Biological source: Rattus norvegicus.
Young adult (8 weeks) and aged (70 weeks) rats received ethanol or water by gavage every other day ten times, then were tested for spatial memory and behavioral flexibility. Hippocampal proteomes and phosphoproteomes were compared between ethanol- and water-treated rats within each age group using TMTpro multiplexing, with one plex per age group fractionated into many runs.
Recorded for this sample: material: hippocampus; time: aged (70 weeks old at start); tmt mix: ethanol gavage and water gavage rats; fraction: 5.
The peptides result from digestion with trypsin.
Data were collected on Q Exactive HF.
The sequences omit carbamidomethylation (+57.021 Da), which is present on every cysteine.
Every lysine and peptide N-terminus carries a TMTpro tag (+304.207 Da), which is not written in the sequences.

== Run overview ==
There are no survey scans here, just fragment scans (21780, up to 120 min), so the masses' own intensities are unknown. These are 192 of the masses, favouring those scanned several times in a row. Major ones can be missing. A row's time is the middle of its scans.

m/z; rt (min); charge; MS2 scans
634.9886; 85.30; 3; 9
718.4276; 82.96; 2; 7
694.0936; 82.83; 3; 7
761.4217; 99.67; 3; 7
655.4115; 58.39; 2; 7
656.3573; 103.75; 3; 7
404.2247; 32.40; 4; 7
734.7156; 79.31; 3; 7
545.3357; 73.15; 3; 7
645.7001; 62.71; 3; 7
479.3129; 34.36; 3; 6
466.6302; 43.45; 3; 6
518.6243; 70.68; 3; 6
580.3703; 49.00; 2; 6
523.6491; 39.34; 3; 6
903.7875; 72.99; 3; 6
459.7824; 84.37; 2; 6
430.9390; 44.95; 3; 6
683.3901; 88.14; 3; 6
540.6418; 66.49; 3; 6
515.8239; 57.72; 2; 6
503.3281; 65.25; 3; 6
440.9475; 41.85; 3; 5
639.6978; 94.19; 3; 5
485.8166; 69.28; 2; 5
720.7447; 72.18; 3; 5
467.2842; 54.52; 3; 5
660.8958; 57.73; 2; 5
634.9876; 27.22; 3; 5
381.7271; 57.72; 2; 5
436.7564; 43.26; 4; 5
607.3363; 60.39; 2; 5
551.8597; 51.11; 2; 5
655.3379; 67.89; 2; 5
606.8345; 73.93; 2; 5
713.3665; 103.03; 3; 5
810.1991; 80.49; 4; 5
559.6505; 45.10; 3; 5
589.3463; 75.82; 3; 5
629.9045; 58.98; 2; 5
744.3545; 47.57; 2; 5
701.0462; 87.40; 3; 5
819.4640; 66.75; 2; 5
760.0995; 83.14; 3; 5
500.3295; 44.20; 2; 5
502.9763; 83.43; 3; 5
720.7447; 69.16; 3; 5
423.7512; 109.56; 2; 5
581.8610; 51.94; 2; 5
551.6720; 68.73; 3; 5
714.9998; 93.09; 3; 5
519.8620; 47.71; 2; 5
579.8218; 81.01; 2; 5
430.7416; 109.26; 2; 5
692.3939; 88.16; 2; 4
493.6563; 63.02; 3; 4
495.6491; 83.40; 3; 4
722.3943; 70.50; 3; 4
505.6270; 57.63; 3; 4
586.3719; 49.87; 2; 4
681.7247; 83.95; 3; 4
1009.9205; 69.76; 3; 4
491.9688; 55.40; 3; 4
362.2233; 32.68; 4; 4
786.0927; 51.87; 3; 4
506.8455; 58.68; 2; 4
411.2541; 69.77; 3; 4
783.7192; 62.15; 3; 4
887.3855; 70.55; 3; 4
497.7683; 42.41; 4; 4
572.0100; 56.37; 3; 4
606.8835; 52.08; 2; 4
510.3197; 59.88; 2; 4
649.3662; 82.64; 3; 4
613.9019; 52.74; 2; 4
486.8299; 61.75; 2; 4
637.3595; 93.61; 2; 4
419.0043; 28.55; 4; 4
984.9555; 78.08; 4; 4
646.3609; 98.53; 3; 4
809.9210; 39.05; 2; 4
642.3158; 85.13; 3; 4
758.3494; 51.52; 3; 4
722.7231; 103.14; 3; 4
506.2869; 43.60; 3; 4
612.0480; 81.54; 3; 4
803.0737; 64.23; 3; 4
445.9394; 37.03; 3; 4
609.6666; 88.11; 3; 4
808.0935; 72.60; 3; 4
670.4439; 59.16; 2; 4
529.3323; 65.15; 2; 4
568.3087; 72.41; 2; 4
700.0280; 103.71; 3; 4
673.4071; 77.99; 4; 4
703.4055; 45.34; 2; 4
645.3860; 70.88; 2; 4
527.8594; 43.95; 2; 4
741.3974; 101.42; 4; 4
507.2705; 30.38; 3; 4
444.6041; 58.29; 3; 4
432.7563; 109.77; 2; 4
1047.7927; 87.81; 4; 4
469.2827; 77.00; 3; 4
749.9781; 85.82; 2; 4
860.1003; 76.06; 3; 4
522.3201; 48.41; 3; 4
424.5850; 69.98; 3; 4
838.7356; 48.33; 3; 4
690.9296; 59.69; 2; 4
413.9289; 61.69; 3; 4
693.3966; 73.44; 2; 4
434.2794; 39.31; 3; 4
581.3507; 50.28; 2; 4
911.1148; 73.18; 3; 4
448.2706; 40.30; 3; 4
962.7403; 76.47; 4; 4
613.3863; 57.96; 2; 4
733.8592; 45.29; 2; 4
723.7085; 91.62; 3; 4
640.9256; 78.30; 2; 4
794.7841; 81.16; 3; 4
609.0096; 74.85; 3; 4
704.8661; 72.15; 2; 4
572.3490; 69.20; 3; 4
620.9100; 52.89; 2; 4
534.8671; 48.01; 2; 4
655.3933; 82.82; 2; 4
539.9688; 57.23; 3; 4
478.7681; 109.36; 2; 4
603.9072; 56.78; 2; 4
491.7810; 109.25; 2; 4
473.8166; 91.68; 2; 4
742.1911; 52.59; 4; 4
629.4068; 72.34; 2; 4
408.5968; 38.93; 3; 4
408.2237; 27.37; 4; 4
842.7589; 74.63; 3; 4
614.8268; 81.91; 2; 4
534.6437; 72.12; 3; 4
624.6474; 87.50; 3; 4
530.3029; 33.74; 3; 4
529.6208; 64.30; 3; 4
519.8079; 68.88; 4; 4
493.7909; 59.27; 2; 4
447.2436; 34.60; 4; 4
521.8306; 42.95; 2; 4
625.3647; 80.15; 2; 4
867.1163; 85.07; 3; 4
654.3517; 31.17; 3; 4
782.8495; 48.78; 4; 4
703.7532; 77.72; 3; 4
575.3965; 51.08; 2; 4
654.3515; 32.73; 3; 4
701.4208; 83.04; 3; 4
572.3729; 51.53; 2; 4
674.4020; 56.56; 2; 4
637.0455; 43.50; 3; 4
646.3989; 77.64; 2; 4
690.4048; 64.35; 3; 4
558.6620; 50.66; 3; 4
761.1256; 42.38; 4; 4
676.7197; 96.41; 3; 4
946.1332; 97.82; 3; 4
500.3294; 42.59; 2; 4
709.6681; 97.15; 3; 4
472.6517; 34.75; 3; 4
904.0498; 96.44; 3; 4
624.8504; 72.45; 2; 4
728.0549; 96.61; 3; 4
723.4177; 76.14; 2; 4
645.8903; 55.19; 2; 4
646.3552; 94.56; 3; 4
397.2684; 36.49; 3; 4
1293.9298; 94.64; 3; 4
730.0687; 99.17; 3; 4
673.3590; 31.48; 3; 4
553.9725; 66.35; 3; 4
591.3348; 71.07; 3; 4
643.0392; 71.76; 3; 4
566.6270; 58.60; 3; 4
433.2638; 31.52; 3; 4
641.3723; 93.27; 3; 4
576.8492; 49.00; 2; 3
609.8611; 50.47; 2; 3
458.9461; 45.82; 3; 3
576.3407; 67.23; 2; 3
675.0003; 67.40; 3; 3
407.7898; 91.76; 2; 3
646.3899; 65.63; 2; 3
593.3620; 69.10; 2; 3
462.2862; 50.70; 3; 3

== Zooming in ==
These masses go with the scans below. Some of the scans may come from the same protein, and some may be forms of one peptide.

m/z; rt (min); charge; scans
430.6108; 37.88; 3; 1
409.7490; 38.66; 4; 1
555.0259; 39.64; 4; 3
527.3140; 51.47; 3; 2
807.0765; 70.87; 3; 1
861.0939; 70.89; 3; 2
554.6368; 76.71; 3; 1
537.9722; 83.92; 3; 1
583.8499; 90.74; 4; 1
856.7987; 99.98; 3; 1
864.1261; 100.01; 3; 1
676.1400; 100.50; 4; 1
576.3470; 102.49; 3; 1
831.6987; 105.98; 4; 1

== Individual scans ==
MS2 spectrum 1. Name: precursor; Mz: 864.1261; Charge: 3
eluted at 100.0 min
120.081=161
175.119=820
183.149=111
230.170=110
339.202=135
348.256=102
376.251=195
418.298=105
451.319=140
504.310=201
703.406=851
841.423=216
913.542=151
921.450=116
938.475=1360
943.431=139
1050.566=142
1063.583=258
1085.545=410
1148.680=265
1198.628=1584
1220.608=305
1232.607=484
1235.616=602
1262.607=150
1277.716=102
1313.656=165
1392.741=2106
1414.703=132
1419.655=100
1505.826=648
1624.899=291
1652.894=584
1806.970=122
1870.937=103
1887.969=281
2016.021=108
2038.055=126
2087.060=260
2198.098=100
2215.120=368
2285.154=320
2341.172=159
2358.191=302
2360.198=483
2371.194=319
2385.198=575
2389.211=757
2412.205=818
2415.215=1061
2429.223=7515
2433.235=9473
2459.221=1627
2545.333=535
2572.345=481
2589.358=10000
Fragment assignments: no ion series assigned
Top candidate: unassigned

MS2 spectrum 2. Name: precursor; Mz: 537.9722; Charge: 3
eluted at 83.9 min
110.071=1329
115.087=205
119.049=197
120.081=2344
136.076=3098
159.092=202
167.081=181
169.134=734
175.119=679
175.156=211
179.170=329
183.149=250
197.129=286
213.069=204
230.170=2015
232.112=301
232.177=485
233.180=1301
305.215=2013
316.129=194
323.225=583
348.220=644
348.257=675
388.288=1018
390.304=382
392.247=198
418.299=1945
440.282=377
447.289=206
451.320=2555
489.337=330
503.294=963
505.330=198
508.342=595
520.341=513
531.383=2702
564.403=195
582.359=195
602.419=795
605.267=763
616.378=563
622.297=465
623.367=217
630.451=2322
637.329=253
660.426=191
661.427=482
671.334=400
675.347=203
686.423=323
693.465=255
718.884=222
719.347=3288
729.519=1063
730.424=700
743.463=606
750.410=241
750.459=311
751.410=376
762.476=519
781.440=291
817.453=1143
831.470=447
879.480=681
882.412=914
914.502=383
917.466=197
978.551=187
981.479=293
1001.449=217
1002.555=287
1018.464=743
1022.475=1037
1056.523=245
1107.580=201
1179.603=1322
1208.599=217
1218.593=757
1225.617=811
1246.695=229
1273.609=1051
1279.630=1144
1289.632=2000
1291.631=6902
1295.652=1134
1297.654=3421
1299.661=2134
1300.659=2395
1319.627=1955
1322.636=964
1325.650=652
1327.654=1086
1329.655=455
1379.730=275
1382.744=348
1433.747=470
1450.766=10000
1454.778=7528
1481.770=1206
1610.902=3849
Fragment assignments: no ion series assigned
Top candidate: unassigned

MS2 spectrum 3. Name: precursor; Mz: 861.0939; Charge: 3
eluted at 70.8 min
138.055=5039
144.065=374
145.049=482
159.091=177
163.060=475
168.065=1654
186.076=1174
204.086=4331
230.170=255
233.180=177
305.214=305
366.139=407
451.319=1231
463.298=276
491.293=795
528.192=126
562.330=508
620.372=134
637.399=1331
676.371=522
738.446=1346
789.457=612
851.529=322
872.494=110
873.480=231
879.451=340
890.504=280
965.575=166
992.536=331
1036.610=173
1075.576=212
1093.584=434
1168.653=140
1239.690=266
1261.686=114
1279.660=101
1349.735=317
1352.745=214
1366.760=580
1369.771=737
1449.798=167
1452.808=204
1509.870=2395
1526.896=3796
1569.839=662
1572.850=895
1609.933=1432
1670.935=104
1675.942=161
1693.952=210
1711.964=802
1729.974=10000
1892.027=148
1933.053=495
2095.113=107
Fragment assignments:
- 451.319: y1
- 637.399: y2
- 738.446: y3
- 851.529: y4
- 965.575: y5
- 1036.610: y6
- 491.293: b1
- 562.330: b2
- 676.371: b3
- 789.457: b4
- 890.504: b5
- 620.372: y2-17
- 872.494: b5-18
- 873.480: b5-17
- 463.298: a1
- 138.055: HexNAc fragment
- 144.065: HexNAc fragment
- 168.065: HexNAc-2H2O
- 186.076: HexNAc-H2O
- 204.086: HexNAc
- 366.139: HexHexNAc
- 528.192: Hex2HexNAc
- 1526.896: Y0
- 1729.974: Y1
- 1933.053: Y2
- 2095.113: Y3
- 159.091: Imm-W
- 305.214: tag ion
Top candidate: WAN[+1054.3700]ITWK
Reliability: 90%
Source protein: Neurofascin (Nfasc, P97685)

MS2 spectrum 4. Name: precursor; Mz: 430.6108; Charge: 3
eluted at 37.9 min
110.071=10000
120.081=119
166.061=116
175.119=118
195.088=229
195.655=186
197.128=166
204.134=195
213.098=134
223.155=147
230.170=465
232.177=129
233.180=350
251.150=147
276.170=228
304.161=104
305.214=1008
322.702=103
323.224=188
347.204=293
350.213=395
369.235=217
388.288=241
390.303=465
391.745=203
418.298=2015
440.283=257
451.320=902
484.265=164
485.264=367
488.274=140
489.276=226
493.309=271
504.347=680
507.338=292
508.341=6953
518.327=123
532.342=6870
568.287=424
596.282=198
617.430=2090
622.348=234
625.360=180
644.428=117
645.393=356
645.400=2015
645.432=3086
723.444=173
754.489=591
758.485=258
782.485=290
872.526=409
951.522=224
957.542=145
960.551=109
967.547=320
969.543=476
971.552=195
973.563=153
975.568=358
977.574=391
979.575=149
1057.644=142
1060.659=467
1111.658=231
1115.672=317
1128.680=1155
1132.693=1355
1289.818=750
Fragment assignments:
- 451.320: y1
- 508.341: y2
- 645.400: y3
- 758.485: y4
- 532.342: b3
- 645.432: b4
- 782.485: b5
- 391.745: b5(2+)
- 504.347: a3
- 617.430: a4
- 754.489: a5
- 1289.818: prec
- 195.088: internal HG
- 223.155: internal LH-28
- 251.150: internal LH
- 110.071: Imm-H
- 305.214: tag ion
Top candidate: VGALHGK
Reliability: 85%
Source protein: COMM domain-containing protein 5 (Commd5, Q9ERR2)

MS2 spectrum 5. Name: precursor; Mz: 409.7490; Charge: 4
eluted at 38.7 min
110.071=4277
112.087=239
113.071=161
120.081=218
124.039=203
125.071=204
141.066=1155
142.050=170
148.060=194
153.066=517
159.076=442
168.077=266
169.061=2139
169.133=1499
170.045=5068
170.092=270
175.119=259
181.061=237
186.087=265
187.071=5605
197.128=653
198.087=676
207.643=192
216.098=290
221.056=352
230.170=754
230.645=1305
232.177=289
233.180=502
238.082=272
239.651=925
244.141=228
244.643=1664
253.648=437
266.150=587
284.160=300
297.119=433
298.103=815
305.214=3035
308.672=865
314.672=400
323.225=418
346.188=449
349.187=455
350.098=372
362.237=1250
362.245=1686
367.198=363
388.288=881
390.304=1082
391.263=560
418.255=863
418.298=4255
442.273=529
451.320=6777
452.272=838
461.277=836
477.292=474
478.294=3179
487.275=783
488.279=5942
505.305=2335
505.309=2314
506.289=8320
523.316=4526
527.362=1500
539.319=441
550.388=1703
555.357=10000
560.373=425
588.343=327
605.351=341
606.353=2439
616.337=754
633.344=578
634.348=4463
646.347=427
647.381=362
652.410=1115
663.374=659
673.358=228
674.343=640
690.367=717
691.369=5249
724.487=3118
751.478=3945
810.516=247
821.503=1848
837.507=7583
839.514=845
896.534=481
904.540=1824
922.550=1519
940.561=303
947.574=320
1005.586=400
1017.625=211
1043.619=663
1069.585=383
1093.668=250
Fragment assignments:
- 451.320: y1
- 550.388: y2
- 418.298: b1
- 555.357: b2
- 652.410: b3
- 751.478: b4
- 821.503: y5-64
- 1017.625: y7-64
- 461.277: b6-18(2+)
- 390.304: a1
- 527.362: a2
- 266.150: internal PVS-18
- 284.160: internal PVS
- 110.071: Imm-H
- 305.214: tag ion
Top candidate: IHPVSTM[+15.9949]VK
Reliability: 98%
Source protein: L-lactate dehydrogenase B chain (Ldhb, P42123)

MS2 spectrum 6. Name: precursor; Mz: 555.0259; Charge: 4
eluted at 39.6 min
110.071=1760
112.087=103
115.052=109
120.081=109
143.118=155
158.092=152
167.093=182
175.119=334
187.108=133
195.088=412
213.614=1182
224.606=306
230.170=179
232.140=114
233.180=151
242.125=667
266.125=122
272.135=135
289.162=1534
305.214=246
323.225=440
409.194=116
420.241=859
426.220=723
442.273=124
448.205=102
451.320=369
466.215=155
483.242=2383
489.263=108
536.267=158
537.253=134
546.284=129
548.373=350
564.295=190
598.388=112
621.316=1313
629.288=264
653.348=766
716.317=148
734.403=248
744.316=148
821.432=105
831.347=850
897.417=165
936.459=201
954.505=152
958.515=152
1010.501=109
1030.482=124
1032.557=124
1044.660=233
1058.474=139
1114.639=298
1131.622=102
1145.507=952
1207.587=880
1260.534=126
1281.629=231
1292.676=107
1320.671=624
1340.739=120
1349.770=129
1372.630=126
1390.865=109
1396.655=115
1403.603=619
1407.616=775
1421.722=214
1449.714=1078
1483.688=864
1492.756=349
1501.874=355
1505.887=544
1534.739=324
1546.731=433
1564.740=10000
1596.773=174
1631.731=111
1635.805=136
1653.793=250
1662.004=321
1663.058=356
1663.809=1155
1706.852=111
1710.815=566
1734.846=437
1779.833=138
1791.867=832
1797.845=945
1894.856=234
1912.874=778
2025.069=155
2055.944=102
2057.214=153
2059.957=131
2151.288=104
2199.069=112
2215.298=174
Fragment assignments:
- 175.119: y1
- 232.140: y2
- 289.162: y3
- 426.220: y4
- 213.614: y4(2+)
- 483.242: y5
- 242.125: y5(2+)
- 653.348: y7
- 897.417: y9
- 1010.501: y10
- 1281.629: y12
- 1396.655: y13
- 1483.688: y14
- 1596.773: y15
- 1653.793: y16
- 1710.815: y17
- 1797.845: y18
- 420.241: b1
- 564.295: b3
- 621.316: b4
- 734.403: b5
- 821.432: b6
- 936.459: b7
- 1207.587: b9
- 1320.671: b10
- 1449.714: b11
- 1564.740: b12
- 1663.809: b13
- 1734.846: b14
- 1791.867: b15
- 158.092: y1-17
- 272.135: y3-17
- 409.194: y4-17
- 537.253: y6-17
- 1779.833: y18-18
- 489.263: b2-18
- 546.284: b3-18
- 1546.731: b12-18
- 1292.676: a10
- 1421.722: a11
- 1635.805: a13
- 1706.852: a14
- 167.093: internal GH-28
- 195.088: internal GH
- 266.125: internal AGH
- 110.071: Imm-H
- 112.087: Imm-R-17
- 305.214: tag ion
Top candidate: DSGGISDRDLEDVAGHGGR
Reliability: 99%
Source protein: Cd99 protein (Cd99, B4F7A5)

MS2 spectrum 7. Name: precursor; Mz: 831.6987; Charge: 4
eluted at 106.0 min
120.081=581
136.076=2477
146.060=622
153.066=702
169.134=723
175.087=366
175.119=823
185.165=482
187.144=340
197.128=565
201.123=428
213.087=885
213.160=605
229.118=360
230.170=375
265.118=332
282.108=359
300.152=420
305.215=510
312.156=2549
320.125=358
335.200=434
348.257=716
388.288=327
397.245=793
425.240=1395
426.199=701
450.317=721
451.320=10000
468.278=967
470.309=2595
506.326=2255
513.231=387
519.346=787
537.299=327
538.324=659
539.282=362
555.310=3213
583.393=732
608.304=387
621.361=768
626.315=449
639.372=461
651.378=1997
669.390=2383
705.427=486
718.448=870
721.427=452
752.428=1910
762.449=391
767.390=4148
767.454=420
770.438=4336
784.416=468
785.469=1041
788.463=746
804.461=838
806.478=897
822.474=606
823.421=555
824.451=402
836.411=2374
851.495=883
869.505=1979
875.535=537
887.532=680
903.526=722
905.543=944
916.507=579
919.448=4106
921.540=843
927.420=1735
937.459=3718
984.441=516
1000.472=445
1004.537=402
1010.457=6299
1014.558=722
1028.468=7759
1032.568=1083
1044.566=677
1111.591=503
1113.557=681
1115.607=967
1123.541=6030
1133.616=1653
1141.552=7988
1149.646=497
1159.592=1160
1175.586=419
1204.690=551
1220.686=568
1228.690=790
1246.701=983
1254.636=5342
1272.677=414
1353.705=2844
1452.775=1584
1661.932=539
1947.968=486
Fragment assignments:
- 451.320: y1
- 669.390: y2
- 335.200: y2(2+)
- 770.438: y3
- 869.505: y4
- 1032.568: y5
- 1133.616: y6
- 1246.701: y7
- 468.278: b1
- 555.310: b2
- 767.390: b4
- 927.420: b5
- 1028.468: b6
- 1141.552: b7
- 1254.636: b8
- 1353.705: b9
- 1452.775: b10
- 651.378: y2-18
- 752.428: y3-18
- 851.495: y4-18
- 1014.558: y5-18
- 1115.607: y6-18
- 1228.690: y7-18
- 537.299: b2-18
- 1010.457: b6-18
- 1123.541: b7-18
- 1947.968: b15-17
- 1000.472: a6
- 1113.557: a7
- 169.134: internal PV-28
- 185.165: internal IV-28
- 197.128: internal PV
- 201.123: internal VT
- 213.087: internal PD
- 213.160: internal IV
- 229.118: internal DI
- 265.118: internal TY
- 312.156: internal PVD
- 320.125: internal TW[+31.9898]
- 425.240: internal PVDI
- 426.199: internal NPVD
- 538.324: internal PVDIL
- 639.372: internal PVDILT
- 136.076: Imm-Y
- 305.215: tag ion
Top candidate: YSPDCTIIVVSNPVDILTYVTW[+31.9898]K
Reliability: 90%
Source protein: L-lactate dehydrogenase B chain (Ldhb, P42123)

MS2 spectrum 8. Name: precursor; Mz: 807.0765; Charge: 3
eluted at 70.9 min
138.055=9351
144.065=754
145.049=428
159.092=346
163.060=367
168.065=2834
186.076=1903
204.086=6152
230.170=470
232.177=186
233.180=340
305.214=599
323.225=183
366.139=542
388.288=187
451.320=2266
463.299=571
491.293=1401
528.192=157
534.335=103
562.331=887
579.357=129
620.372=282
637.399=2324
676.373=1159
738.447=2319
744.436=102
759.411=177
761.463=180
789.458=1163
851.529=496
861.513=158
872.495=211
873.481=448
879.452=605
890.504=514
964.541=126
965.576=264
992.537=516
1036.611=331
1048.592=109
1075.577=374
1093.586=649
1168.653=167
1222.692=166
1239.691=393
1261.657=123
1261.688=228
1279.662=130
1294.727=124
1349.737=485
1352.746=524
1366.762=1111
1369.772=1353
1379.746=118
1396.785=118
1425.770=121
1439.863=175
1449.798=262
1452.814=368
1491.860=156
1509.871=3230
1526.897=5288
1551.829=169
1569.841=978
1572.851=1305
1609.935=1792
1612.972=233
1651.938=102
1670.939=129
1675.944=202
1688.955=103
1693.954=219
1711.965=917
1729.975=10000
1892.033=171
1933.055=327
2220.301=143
Fragment assignments:
- 451.320: y1
- 637.399: y2
- 738.447: y3
- 851.529: y4
- 965.576: y5
- 1036.611: y6
- 491.293: b1
- 562.331: b2
- 676.373: b3
- 789.458: b4
- 890.504: b5
- 620.372: y2-17
- 872.495: b5-18
- 873.481: b5-17
- 463.299: a1
- 534.335: a2
- 761.463: a4
- 138.055: HexNAc fragment
- 144.065: HexNAc fragment
- 168.065: HexNAc-2H2O
- 186.076: HexNAc-H2O
- 204.086: HexNAc
- 366.139: HexHexNAc
- 528.192: Hex2HexNAc
- 1526.897: Y0
- 1729.975: Y1
- 1933.055: Y2
- 159.092: Imm-W
- 305.214: tag ion
Top candidate: WAN[+892.3172]ITWK
Reliability: 90%
Source protein: Neurofascin (Nfasc, P97685)

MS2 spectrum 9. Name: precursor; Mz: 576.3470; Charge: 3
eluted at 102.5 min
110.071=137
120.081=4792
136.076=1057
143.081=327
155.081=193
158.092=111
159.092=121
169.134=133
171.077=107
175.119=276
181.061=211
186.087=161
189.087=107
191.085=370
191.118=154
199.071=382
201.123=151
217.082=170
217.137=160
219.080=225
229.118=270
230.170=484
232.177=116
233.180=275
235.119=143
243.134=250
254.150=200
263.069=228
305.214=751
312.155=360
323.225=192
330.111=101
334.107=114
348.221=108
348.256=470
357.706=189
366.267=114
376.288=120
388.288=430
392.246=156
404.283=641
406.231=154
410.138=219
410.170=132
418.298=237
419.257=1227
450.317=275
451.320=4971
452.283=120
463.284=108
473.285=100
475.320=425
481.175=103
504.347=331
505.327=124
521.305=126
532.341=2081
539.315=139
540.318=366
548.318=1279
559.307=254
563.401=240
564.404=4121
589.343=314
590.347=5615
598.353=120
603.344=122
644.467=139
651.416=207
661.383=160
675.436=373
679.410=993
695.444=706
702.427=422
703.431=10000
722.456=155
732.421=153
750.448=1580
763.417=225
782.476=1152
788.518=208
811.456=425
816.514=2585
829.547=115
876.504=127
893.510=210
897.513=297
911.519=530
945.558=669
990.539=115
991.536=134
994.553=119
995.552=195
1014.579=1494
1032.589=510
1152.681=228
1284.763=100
Fragment assignments:
- 451.320: y1
- 564.404: y2
- 695.444: y3
- 782.476: y4
- 911.519: y5
- 404.283: b1
- 475.320: b2
- 590.347: b3
- 703.431: b4
- 816.514: b5
- 945.558: b6
- 1032.589: b7
- 893.510: y5-18
- 1014.579: b7-18
- 376.288: a1
- 675.436: a4
- 788.518: a5
- 189.087: internal ES-28
- 191.085: internal SM-28
- 199.071: internal ES-18
- 201.123: internal DL-28
- 217.082: internal ES
- 219.080: internal SM
- 229.118: internal DL
- 243.134: internal IE
- 305.214: tag ion
Top candidate: VADLIESMLK
Reliability: 99%
Source protein: L-lactate dehydrogenase B chain (Ldhb, P42123)

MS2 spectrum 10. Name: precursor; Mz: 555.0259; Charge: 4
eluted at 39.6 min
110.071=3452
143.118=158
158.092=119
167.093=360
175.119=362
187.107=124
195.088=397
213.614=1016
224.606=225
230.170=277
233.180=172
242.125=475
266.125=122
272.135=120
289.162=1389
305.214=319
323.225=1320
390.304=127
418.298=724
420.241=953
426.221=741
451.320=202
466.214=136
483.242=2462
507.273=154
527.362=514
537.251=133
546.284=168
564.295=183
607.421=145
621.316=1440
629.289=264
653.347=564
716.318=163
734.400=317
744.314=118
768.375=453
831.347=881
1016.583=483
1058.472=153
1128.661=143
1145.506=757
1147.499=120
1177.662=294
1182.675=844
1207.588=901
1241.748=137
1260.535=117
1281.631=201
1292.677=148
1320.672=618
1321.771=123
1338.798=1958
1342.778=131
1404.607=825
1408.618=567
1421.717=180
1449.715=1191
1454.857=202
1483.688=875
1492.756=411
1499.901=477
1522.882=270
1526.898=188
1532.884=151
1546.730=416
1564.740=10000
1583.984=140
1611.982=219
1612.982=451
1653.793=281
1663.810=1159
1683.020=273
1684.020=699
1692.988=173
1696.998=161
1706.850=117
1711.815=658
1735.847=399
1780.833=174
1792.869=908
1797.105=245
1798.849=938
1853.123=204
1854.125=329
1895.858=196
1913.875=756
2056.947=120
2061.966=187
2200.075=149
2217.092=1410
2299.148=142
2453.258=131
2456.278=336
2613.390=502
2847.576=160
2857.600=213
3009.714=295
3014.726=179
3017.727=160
The same precursor as scan 6 and at about the same time. Recurring here: that scan's y4, y4(2+), y5, y5(2+), y7, y12, y14 and y16.
Fragment assignments:
- 175.119: y1
- 289.162: y3
- 426.221: y4
- 213.614: y4(2+)
- 483.242: y5
- 242.125: y5(2+)
- 653.347: y7
- 768.375: y8
- 1281.631: y12
- 1483.688: y14
- 1653.793: y16
- 420.241: b1
- 507.273: b2
- 564.295: b3
- 621.316: b4
- 734.400: b5
- 1207.588: b9
- 1320.672: b10
- 1449.715: b11
- 1564.740: b12
- 1663.810: b13
- 158.092: y1-17
- 272.135: y3-17
- 537.251: y6-17
- 1780.833: y18-17
- 546.284: b3-18
- 1546.730: b12-18
- 1292.677: a10
- 1421.717: a11
- 2217.092: prec
- 167.093: internal GH-28
- 195.088: internal GH
- 266.125: internal AGH
- 110.071: Imm-H
- 305.214: tag ion
Top candidate: DSGGISDRDLEDVAGHGGR
Reliability: 99%
Source protein: Cd99 protein (Cd99, B4F7A5)

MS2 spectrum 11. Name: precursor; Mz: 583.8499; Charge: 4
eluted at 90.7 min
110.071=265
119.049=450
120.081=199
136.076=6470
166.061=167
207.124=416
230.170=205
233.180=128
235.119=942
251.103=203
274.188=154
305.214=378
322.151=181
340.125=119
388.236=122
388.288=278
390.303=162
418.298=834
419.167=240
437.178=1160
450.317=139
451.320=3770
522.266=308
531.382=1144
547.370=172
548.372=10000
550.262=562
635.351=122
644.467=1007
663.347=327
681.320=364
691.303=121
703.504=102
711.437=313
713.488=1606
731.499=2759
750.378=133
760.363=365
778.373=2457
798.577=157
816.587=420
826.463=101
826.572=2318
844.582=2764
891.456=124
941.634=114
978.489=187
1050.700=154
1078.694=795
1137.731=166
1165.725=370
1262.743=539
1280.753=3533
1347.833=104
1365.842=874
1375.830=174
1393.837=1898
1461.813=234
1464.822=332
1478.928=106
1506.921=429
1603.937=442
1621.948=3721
Fragment assignments:
- 451.320: y1
- 548.372: y2
- 711.437: y3
- 826.463: y4
- 418.298: b1
- 531.382: b2
- 644.467: b3
- 731.499: b4
- 844.582: b5
- 941.634: b6
- 1078.694: b7
- 1165.725: b8
- 1280.753: b9
- 1393.837: b10
- 1506.921: b11
- 1621.948: b12
- 713.488: b4-18
- 826.572: b5-18
- 1262.743: b9-18
- 1375.830: b10-18
- 1603.937: b12-18
- 390.303: a1
- 703.504: a4
- 816.587: a5
- 1050.700: a7
- 1137.731: a8
- 1365.842: a10
- 1478.928: a11
- 207.124: internal PH-28
- 235.119: internal PH
- 322.151: internal PHS
- 340.125: internal HSD
- 437.178: internal PHSD
- 550.262: internal PHSDL
- 663.347: internal PHSDLL
- 110.071: Imm-H
- 136.076: Imm-Y
- 305.214: tag ion
Top candidate: LLLSIPHSDLLDYPK
Reliability: 99%
Source protein: Exportin 7 (Xpo7, F1LQM9)

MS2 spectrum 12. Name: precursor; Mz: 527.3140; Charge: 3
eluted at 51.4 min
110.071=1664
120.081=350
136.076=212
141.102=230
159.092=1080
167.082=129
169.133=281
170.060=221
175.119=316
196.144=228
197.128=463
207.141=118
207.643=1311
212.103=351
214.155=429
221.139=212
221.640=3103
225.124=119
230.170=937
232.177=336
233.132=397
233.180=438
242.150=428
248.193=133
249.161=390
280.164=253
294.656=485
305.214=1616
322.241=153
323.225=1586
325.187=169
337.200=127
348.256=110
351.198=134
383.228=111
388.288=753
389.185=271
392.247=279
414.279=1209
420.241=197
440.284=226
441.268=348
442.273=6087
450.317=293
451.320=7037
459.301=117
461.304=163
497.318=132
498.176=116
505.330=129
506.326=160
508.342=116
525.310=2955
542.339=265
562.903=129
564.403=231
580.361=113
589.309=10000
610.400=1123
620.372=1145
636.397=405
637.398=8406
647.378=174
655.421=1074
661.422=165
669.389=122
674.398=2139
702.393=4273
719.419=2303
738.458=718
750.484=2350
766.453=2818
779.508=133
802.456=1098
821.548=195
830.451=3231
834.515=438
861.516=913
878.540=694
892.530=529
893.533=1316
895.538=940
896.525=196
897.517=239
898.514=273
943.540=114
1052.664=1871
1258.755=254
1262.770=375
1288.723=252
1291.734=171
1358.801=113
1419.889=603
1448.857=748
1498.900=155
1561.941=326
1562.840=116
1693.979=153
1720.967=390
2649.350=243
Fragment assignments:
- 451.320: y1
- 637.398: y2
- 750.484: y3
- 878.540: y4
- 442.273: b1
- 221.640: b1(2+)
- 589.309: b2
- 702.393: b3
- 830.451: b4
- 943.540: b5
- 620.372: y2-17
- 861.516: y4-17
- 525.310: b2-64
- 766.453: b4-64
- 414.279: a1
- 674.398: a3
- 802.456: a4
- 214.155: internal LQ-28
- 242.150: internal LQ
- 389.185: internal M[+15.9949]LQ
- 110.071: Imm-H
- 159.092: Imm-W
- 305.214: tag ion
Top candidate: HM[+15.9949]LQIWK
Reliability: 90%
Next best: HM[+15.9949]LQLWK (5%)
Leucine and isoleucine cannot be told apart here.
Source protein: Tetratricopeptide repeat protein 7B (Ttc7b, A0A8I6A7F1)

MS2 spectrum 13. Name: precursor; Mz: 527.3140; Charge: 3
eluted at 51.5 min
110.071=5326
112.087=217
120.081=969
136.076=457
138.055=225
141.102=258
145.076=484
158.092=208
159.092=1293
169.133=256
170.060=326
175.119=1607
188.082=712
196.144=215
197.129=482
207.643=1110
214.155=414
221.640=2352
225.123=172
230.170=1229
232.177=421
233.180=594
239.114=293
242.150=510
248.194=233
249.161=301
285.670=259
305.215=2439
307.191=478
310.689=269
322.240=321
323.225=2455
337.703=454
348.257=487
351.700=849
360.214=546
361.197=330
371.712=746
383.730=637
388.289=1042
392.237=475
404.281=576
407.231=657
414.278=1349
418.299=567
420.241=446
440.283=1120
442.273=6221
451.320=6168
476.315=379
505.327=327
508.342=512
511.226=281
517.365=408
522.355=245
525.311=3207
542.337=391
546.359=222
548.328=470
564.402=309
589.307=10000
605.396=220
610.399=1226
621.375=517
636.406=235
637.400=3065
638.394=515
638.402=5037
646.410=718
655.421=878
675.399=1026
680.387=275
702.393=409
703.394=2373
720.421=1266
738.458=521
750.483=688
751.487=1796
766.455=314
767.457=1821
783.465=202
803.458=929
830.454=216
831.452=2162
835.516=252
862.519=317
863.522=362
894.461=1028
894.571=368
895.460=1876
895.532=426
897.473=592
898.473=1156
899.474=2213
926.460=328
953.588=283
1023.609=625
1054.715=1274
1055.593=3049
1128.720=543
The same precursor as scan 12 and at about the same time. Recurring here: that scan's b1, b1(2+), b2, b3, b4, y1, y2 and y3.
Fragment assignments:
- 451.320: y1
- 637.400: y2
- 750.483: y3
- 442.273: b1
- 221.640: b1(2+)
- 589.307: b2
- 702.393: b3
- 351.700: b3(2+)
- 830.454: b4
- 310.689: y2-17(2+)
- 525.311: b2-64
- 638.394: b3-64
- 766.455: b4-64
- 414.278: a1
- 110.071: Imm-H
- 159.092: Imm-W
- 305.215: tag ion
Top candidate: HM[+15.9949]LQIWK
Reliability: 90%
Next best: HM[+15.9949]LQLWK (5%)
Leucine and isoleucine cannot be told apart here.
Source protein: Tetratricopeptide repeat protein 7B (Ttc7b, A0A8I6A7F1)

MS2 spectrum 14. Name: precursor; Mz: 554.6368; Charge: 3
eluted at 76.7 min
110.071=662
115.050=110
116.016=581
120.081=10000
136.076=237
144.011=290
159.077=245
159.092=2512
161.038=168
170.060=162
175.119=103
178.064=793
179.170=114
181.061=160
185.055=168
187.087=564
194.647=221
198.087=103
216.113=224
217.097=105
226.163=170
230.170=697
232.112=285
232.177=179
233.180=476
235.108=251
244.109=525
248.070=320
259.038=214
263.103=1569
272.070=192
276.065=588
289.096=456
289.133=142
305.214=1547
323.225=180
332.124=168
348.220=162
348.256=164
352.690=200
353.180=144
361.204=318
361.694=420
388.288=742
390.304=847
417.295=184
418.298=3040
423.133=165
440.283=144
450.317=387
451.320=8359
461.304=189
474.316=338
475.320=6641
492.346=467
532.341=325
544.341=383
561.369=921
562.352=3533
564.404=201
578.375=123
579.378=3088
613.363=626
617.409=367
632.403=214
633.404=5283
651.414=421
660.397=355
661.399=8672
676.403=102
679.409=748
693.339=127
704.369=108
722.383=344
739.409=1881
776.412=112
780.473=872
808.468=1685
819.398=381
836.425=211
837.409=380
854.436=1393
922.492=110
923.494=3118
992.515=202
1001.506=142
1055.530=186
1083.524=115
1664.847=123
Fragment assignments:
- 451.320: y1
- 226.163: y1(2+)
- 579.378: y2
- 739.409: y3
- 854.436: y4
- 1001.506: y5
- 418.298: b1
- 475.320: b2
- 661.399: b3
- 808.468: b4
- 923.494: b5
- 1083.524: b6
- 561.369: y2-18
- 562.352: y2-17
- 722.383: y3-17
- 361.694: y3-17(2+)
- 836.425: y4-18
- 837.409: y4-17
- 390.304: a1
- 633.404: a3
- 780.473: a4
- 1055.530: a6
- 216.113: internal GW-28
- 235.108: internal FD-28
- 244.109: internal GW
- 248.070: internal DC-28
- 263.103: internal FD
- 276.065: internal DC
- 289.096: internal CQ
- 423.133: internal FDC
- 120.081: Imm-F
- 159.092: Imm-W
- 305.214: tag ion
Top candidate: LGWFDCQK
Reliability: 99%
Source protein: Exportin 7 (Xpo7, F1LQM9)

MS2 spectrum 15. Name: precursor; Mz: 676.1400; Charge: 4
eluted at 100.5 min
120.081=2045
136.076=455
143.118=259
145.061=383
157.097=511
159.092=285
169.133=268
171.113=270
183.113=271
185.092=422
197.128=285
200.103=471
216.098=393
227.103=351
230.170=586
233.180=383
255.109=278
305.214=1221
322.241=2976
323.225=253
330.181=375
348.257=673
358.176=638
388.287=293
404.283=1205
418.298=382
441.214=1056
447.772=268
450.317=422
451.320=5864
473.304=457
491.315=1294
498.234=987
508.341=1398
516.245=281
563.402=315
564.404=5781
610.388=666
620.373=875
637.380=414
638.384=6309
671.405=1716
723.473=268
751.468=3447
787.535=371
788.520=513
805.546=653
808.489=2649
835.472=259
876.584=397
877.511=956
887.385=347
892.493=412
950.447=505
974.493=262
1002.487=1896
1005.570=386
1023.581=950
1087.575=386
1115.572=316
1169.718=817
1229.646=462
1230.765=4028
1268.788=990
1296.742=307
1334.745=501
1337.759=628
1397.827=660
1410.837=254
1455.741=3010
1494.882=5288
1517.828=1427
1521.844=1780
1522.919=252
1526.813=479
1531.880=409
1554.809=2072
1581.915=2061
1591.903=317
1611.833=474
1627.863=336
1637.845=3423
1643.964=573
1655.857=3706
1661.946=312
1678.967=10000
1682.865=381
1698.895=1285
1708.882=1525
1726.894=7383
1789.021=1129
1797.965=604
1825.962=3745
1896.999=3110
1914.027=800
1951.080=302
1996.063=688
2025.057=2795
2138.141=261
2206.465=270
Fragment assignments:
- 451.320: y1
- 564.404: y2
- 805.546: y4
- 876.584: y5
- 1397.827: y10
- 1494.882: y11
- 1581.915: y12
- 1678.967: y13
- 1951.080: y16
- 404.283: b1
- 491.315: b2
- 638.384: b3
- 751.468: b4
- 808.489: b5
- 1023.581: b7
- 1455.741: b11
- 1554.809: b12
- 1655.857: b13
- 1726.894: b14
- 1825.962: b15
- 1896.999: b16
- 2025.057: b17
- 2138.141: b18
- 787.535: y4-18
- 788.520: y4-17
- 1661.946: y13-17
- 1789.021: y14-18
- 473.304: b2-18
- 620.373: b3-18
- 877.511: b6-18
- 1005.570: b7-18
- 1637.845: b13-18
- 1708.882: b14-18
- 610.388: a3
- 723.473: a4
- 1526.813: a12
- 1627.863: a13
- 1698.895: a14
- 1797.965: a15
- 143.118: internal LG-28
- 145.061: internal GS
- 157.097: internal PS-28
- 171.113: internal LG
- 185.092: internal PS
- 200.103: internal AQ
- 216.098: internal SQ
- 120.081: Imm-F
- 305.214: tag ion
Top candidate: VSFLGSQPSPEVTAVAQLLK + a sodium ion in place of a proton (+21.982 Da) (site open)
Reliability: 90%
Source protein: COMM domain-containing protein 5 (Commd5, Q9ERR2)

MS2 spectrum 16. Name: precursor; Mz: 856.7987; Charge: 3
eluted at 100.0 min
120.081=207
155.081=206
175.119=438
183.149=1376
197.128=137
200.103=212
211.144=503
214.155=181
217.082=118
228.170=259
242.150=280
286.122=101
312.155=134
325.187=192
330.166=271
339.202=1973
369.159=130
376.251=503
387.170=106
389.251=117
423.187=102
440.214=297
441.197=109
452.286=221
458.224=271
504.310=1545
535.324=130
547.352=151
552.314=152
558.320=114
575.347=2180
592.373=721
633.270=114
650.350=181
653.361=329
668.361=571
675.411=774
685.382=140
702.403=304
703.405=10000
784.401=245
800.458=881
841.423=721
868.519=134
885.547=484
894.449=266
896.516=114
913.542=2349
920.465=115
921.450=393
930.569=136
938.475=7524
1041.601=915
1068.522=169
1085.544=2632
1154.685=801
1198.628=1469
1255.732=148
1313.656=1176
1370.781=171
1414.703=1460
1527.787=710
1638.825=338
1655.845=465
Fragment assignments:
- 175.119: y1
- 389.251: y3
- 552.314: y4
- 653.361: y5
- 784.401: y6
- 841.423: y7
- 938.475: y8
- 1085.544: y9
- 1198.628: y10
- 1313.656: y11
- 1414.703: y12
- 1527.787: y13
- 1655.845: y14
- 376.251: b1
- 504.310: b2
- 575.347: b3
- 703.405: b4
- 800.458: b5
- 913.542: b6
- 1041.601: b7
- 1154.685: b8
- 1255.732: b9
- 920.465: y8-18
- 921.450: y8-17
- 1068.522: y9-17
- 1638.825: y14-17
- 558.320: b3-17
- 896.516: b6-17
- 547.352: a3
- 675.411: a4
- 885.547: a6
- 155.081: internal PG
- 183.149: internal PI-28
- 200.103: internal QA
- 211.144: internal PI
- 214.155: internal IQ-28
- 217.082: internal TD
- 242.150: internal IQ
- 286.122: internal PGM
- 312.155: internal LTD-18
- 330.166: internal LTD
- 339.202: internal QPI
- 387.170: internal PGMT
- 452.286: internal PIQL
- 458.224: internal QLTD
- 668.361: internal PIQLTD
- 120.081: Imm-F
Top candidate: AQAQPIQLTDLFPGMTYTLR
Reliability: 99%
Source protein: Neurofascin (Nfasc, P97685)

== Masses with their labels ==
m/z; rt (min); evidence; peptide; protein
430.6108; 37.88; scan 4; VGALHGK; Commd5
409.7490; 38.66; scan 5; IHPVSTM[+15.9949]VK; Ldhb
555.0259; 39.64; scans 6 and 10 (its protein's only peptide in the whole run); DSGGISDRDLEDVAGHGGR; Cd99 (rests on one peptide)
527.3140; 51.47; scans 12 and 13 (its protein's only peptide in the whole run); HM[+15.9949]LQIWK; Ttc7b (rests on one peptide)
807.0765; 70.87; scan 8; WAN[+892.3172]ITWK; Nfasc
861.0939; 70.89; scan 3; WAN[+1054.3700]ITWK; Nfasc
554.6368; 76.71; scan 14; LGWFDCQK; Xpo7
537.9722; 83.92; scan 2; unknown; -
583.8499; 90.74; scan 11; LLLSIPHSDLLDYPK; Xpo7
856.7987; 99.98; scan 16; AQAQPIQLTDLFPGMTYTLR; Nfasc
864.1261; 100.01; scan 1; unknown; -
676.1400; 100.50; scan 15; VSFLGSQPSPEVTAVAQLLK, carrying a sodium ion in place of a proton (+21.982 Da) at an undetermined site; Commd5
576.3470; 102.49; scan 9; VADLIESMLK; Ldhb
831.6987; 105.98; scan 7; YSPDCTIIVVSNPVDILTYVTW[+31.9898]K; Ldhb

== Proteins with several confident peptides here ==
- Scans 3, 8 and 16: 2 peptides of Neurofascin (Nfasc, P97685). These scans cover residues 1024-1030 and 1057-1076 of its 1240 residues.
- Scans 4 and 15: 2 peptides of COMM domain-containing protein 5 (Commd5, Q9ERR2). These scans cover residues 22-41 and 56-62 of its 224 residues.
- Scans 5, 7 and 9: 3 peptides of L-lactate dehydrogenase B chain (Ldhb, P42123). These scans cover residues 128-150, 257-266 and 271-279 of its 334 residues.
- Scans 11 and 14: 2 peptides of Exportin 7 (Xpo7, F1LQM9). These scans cover residues 119-126 and 872-886 of its 1088 residues.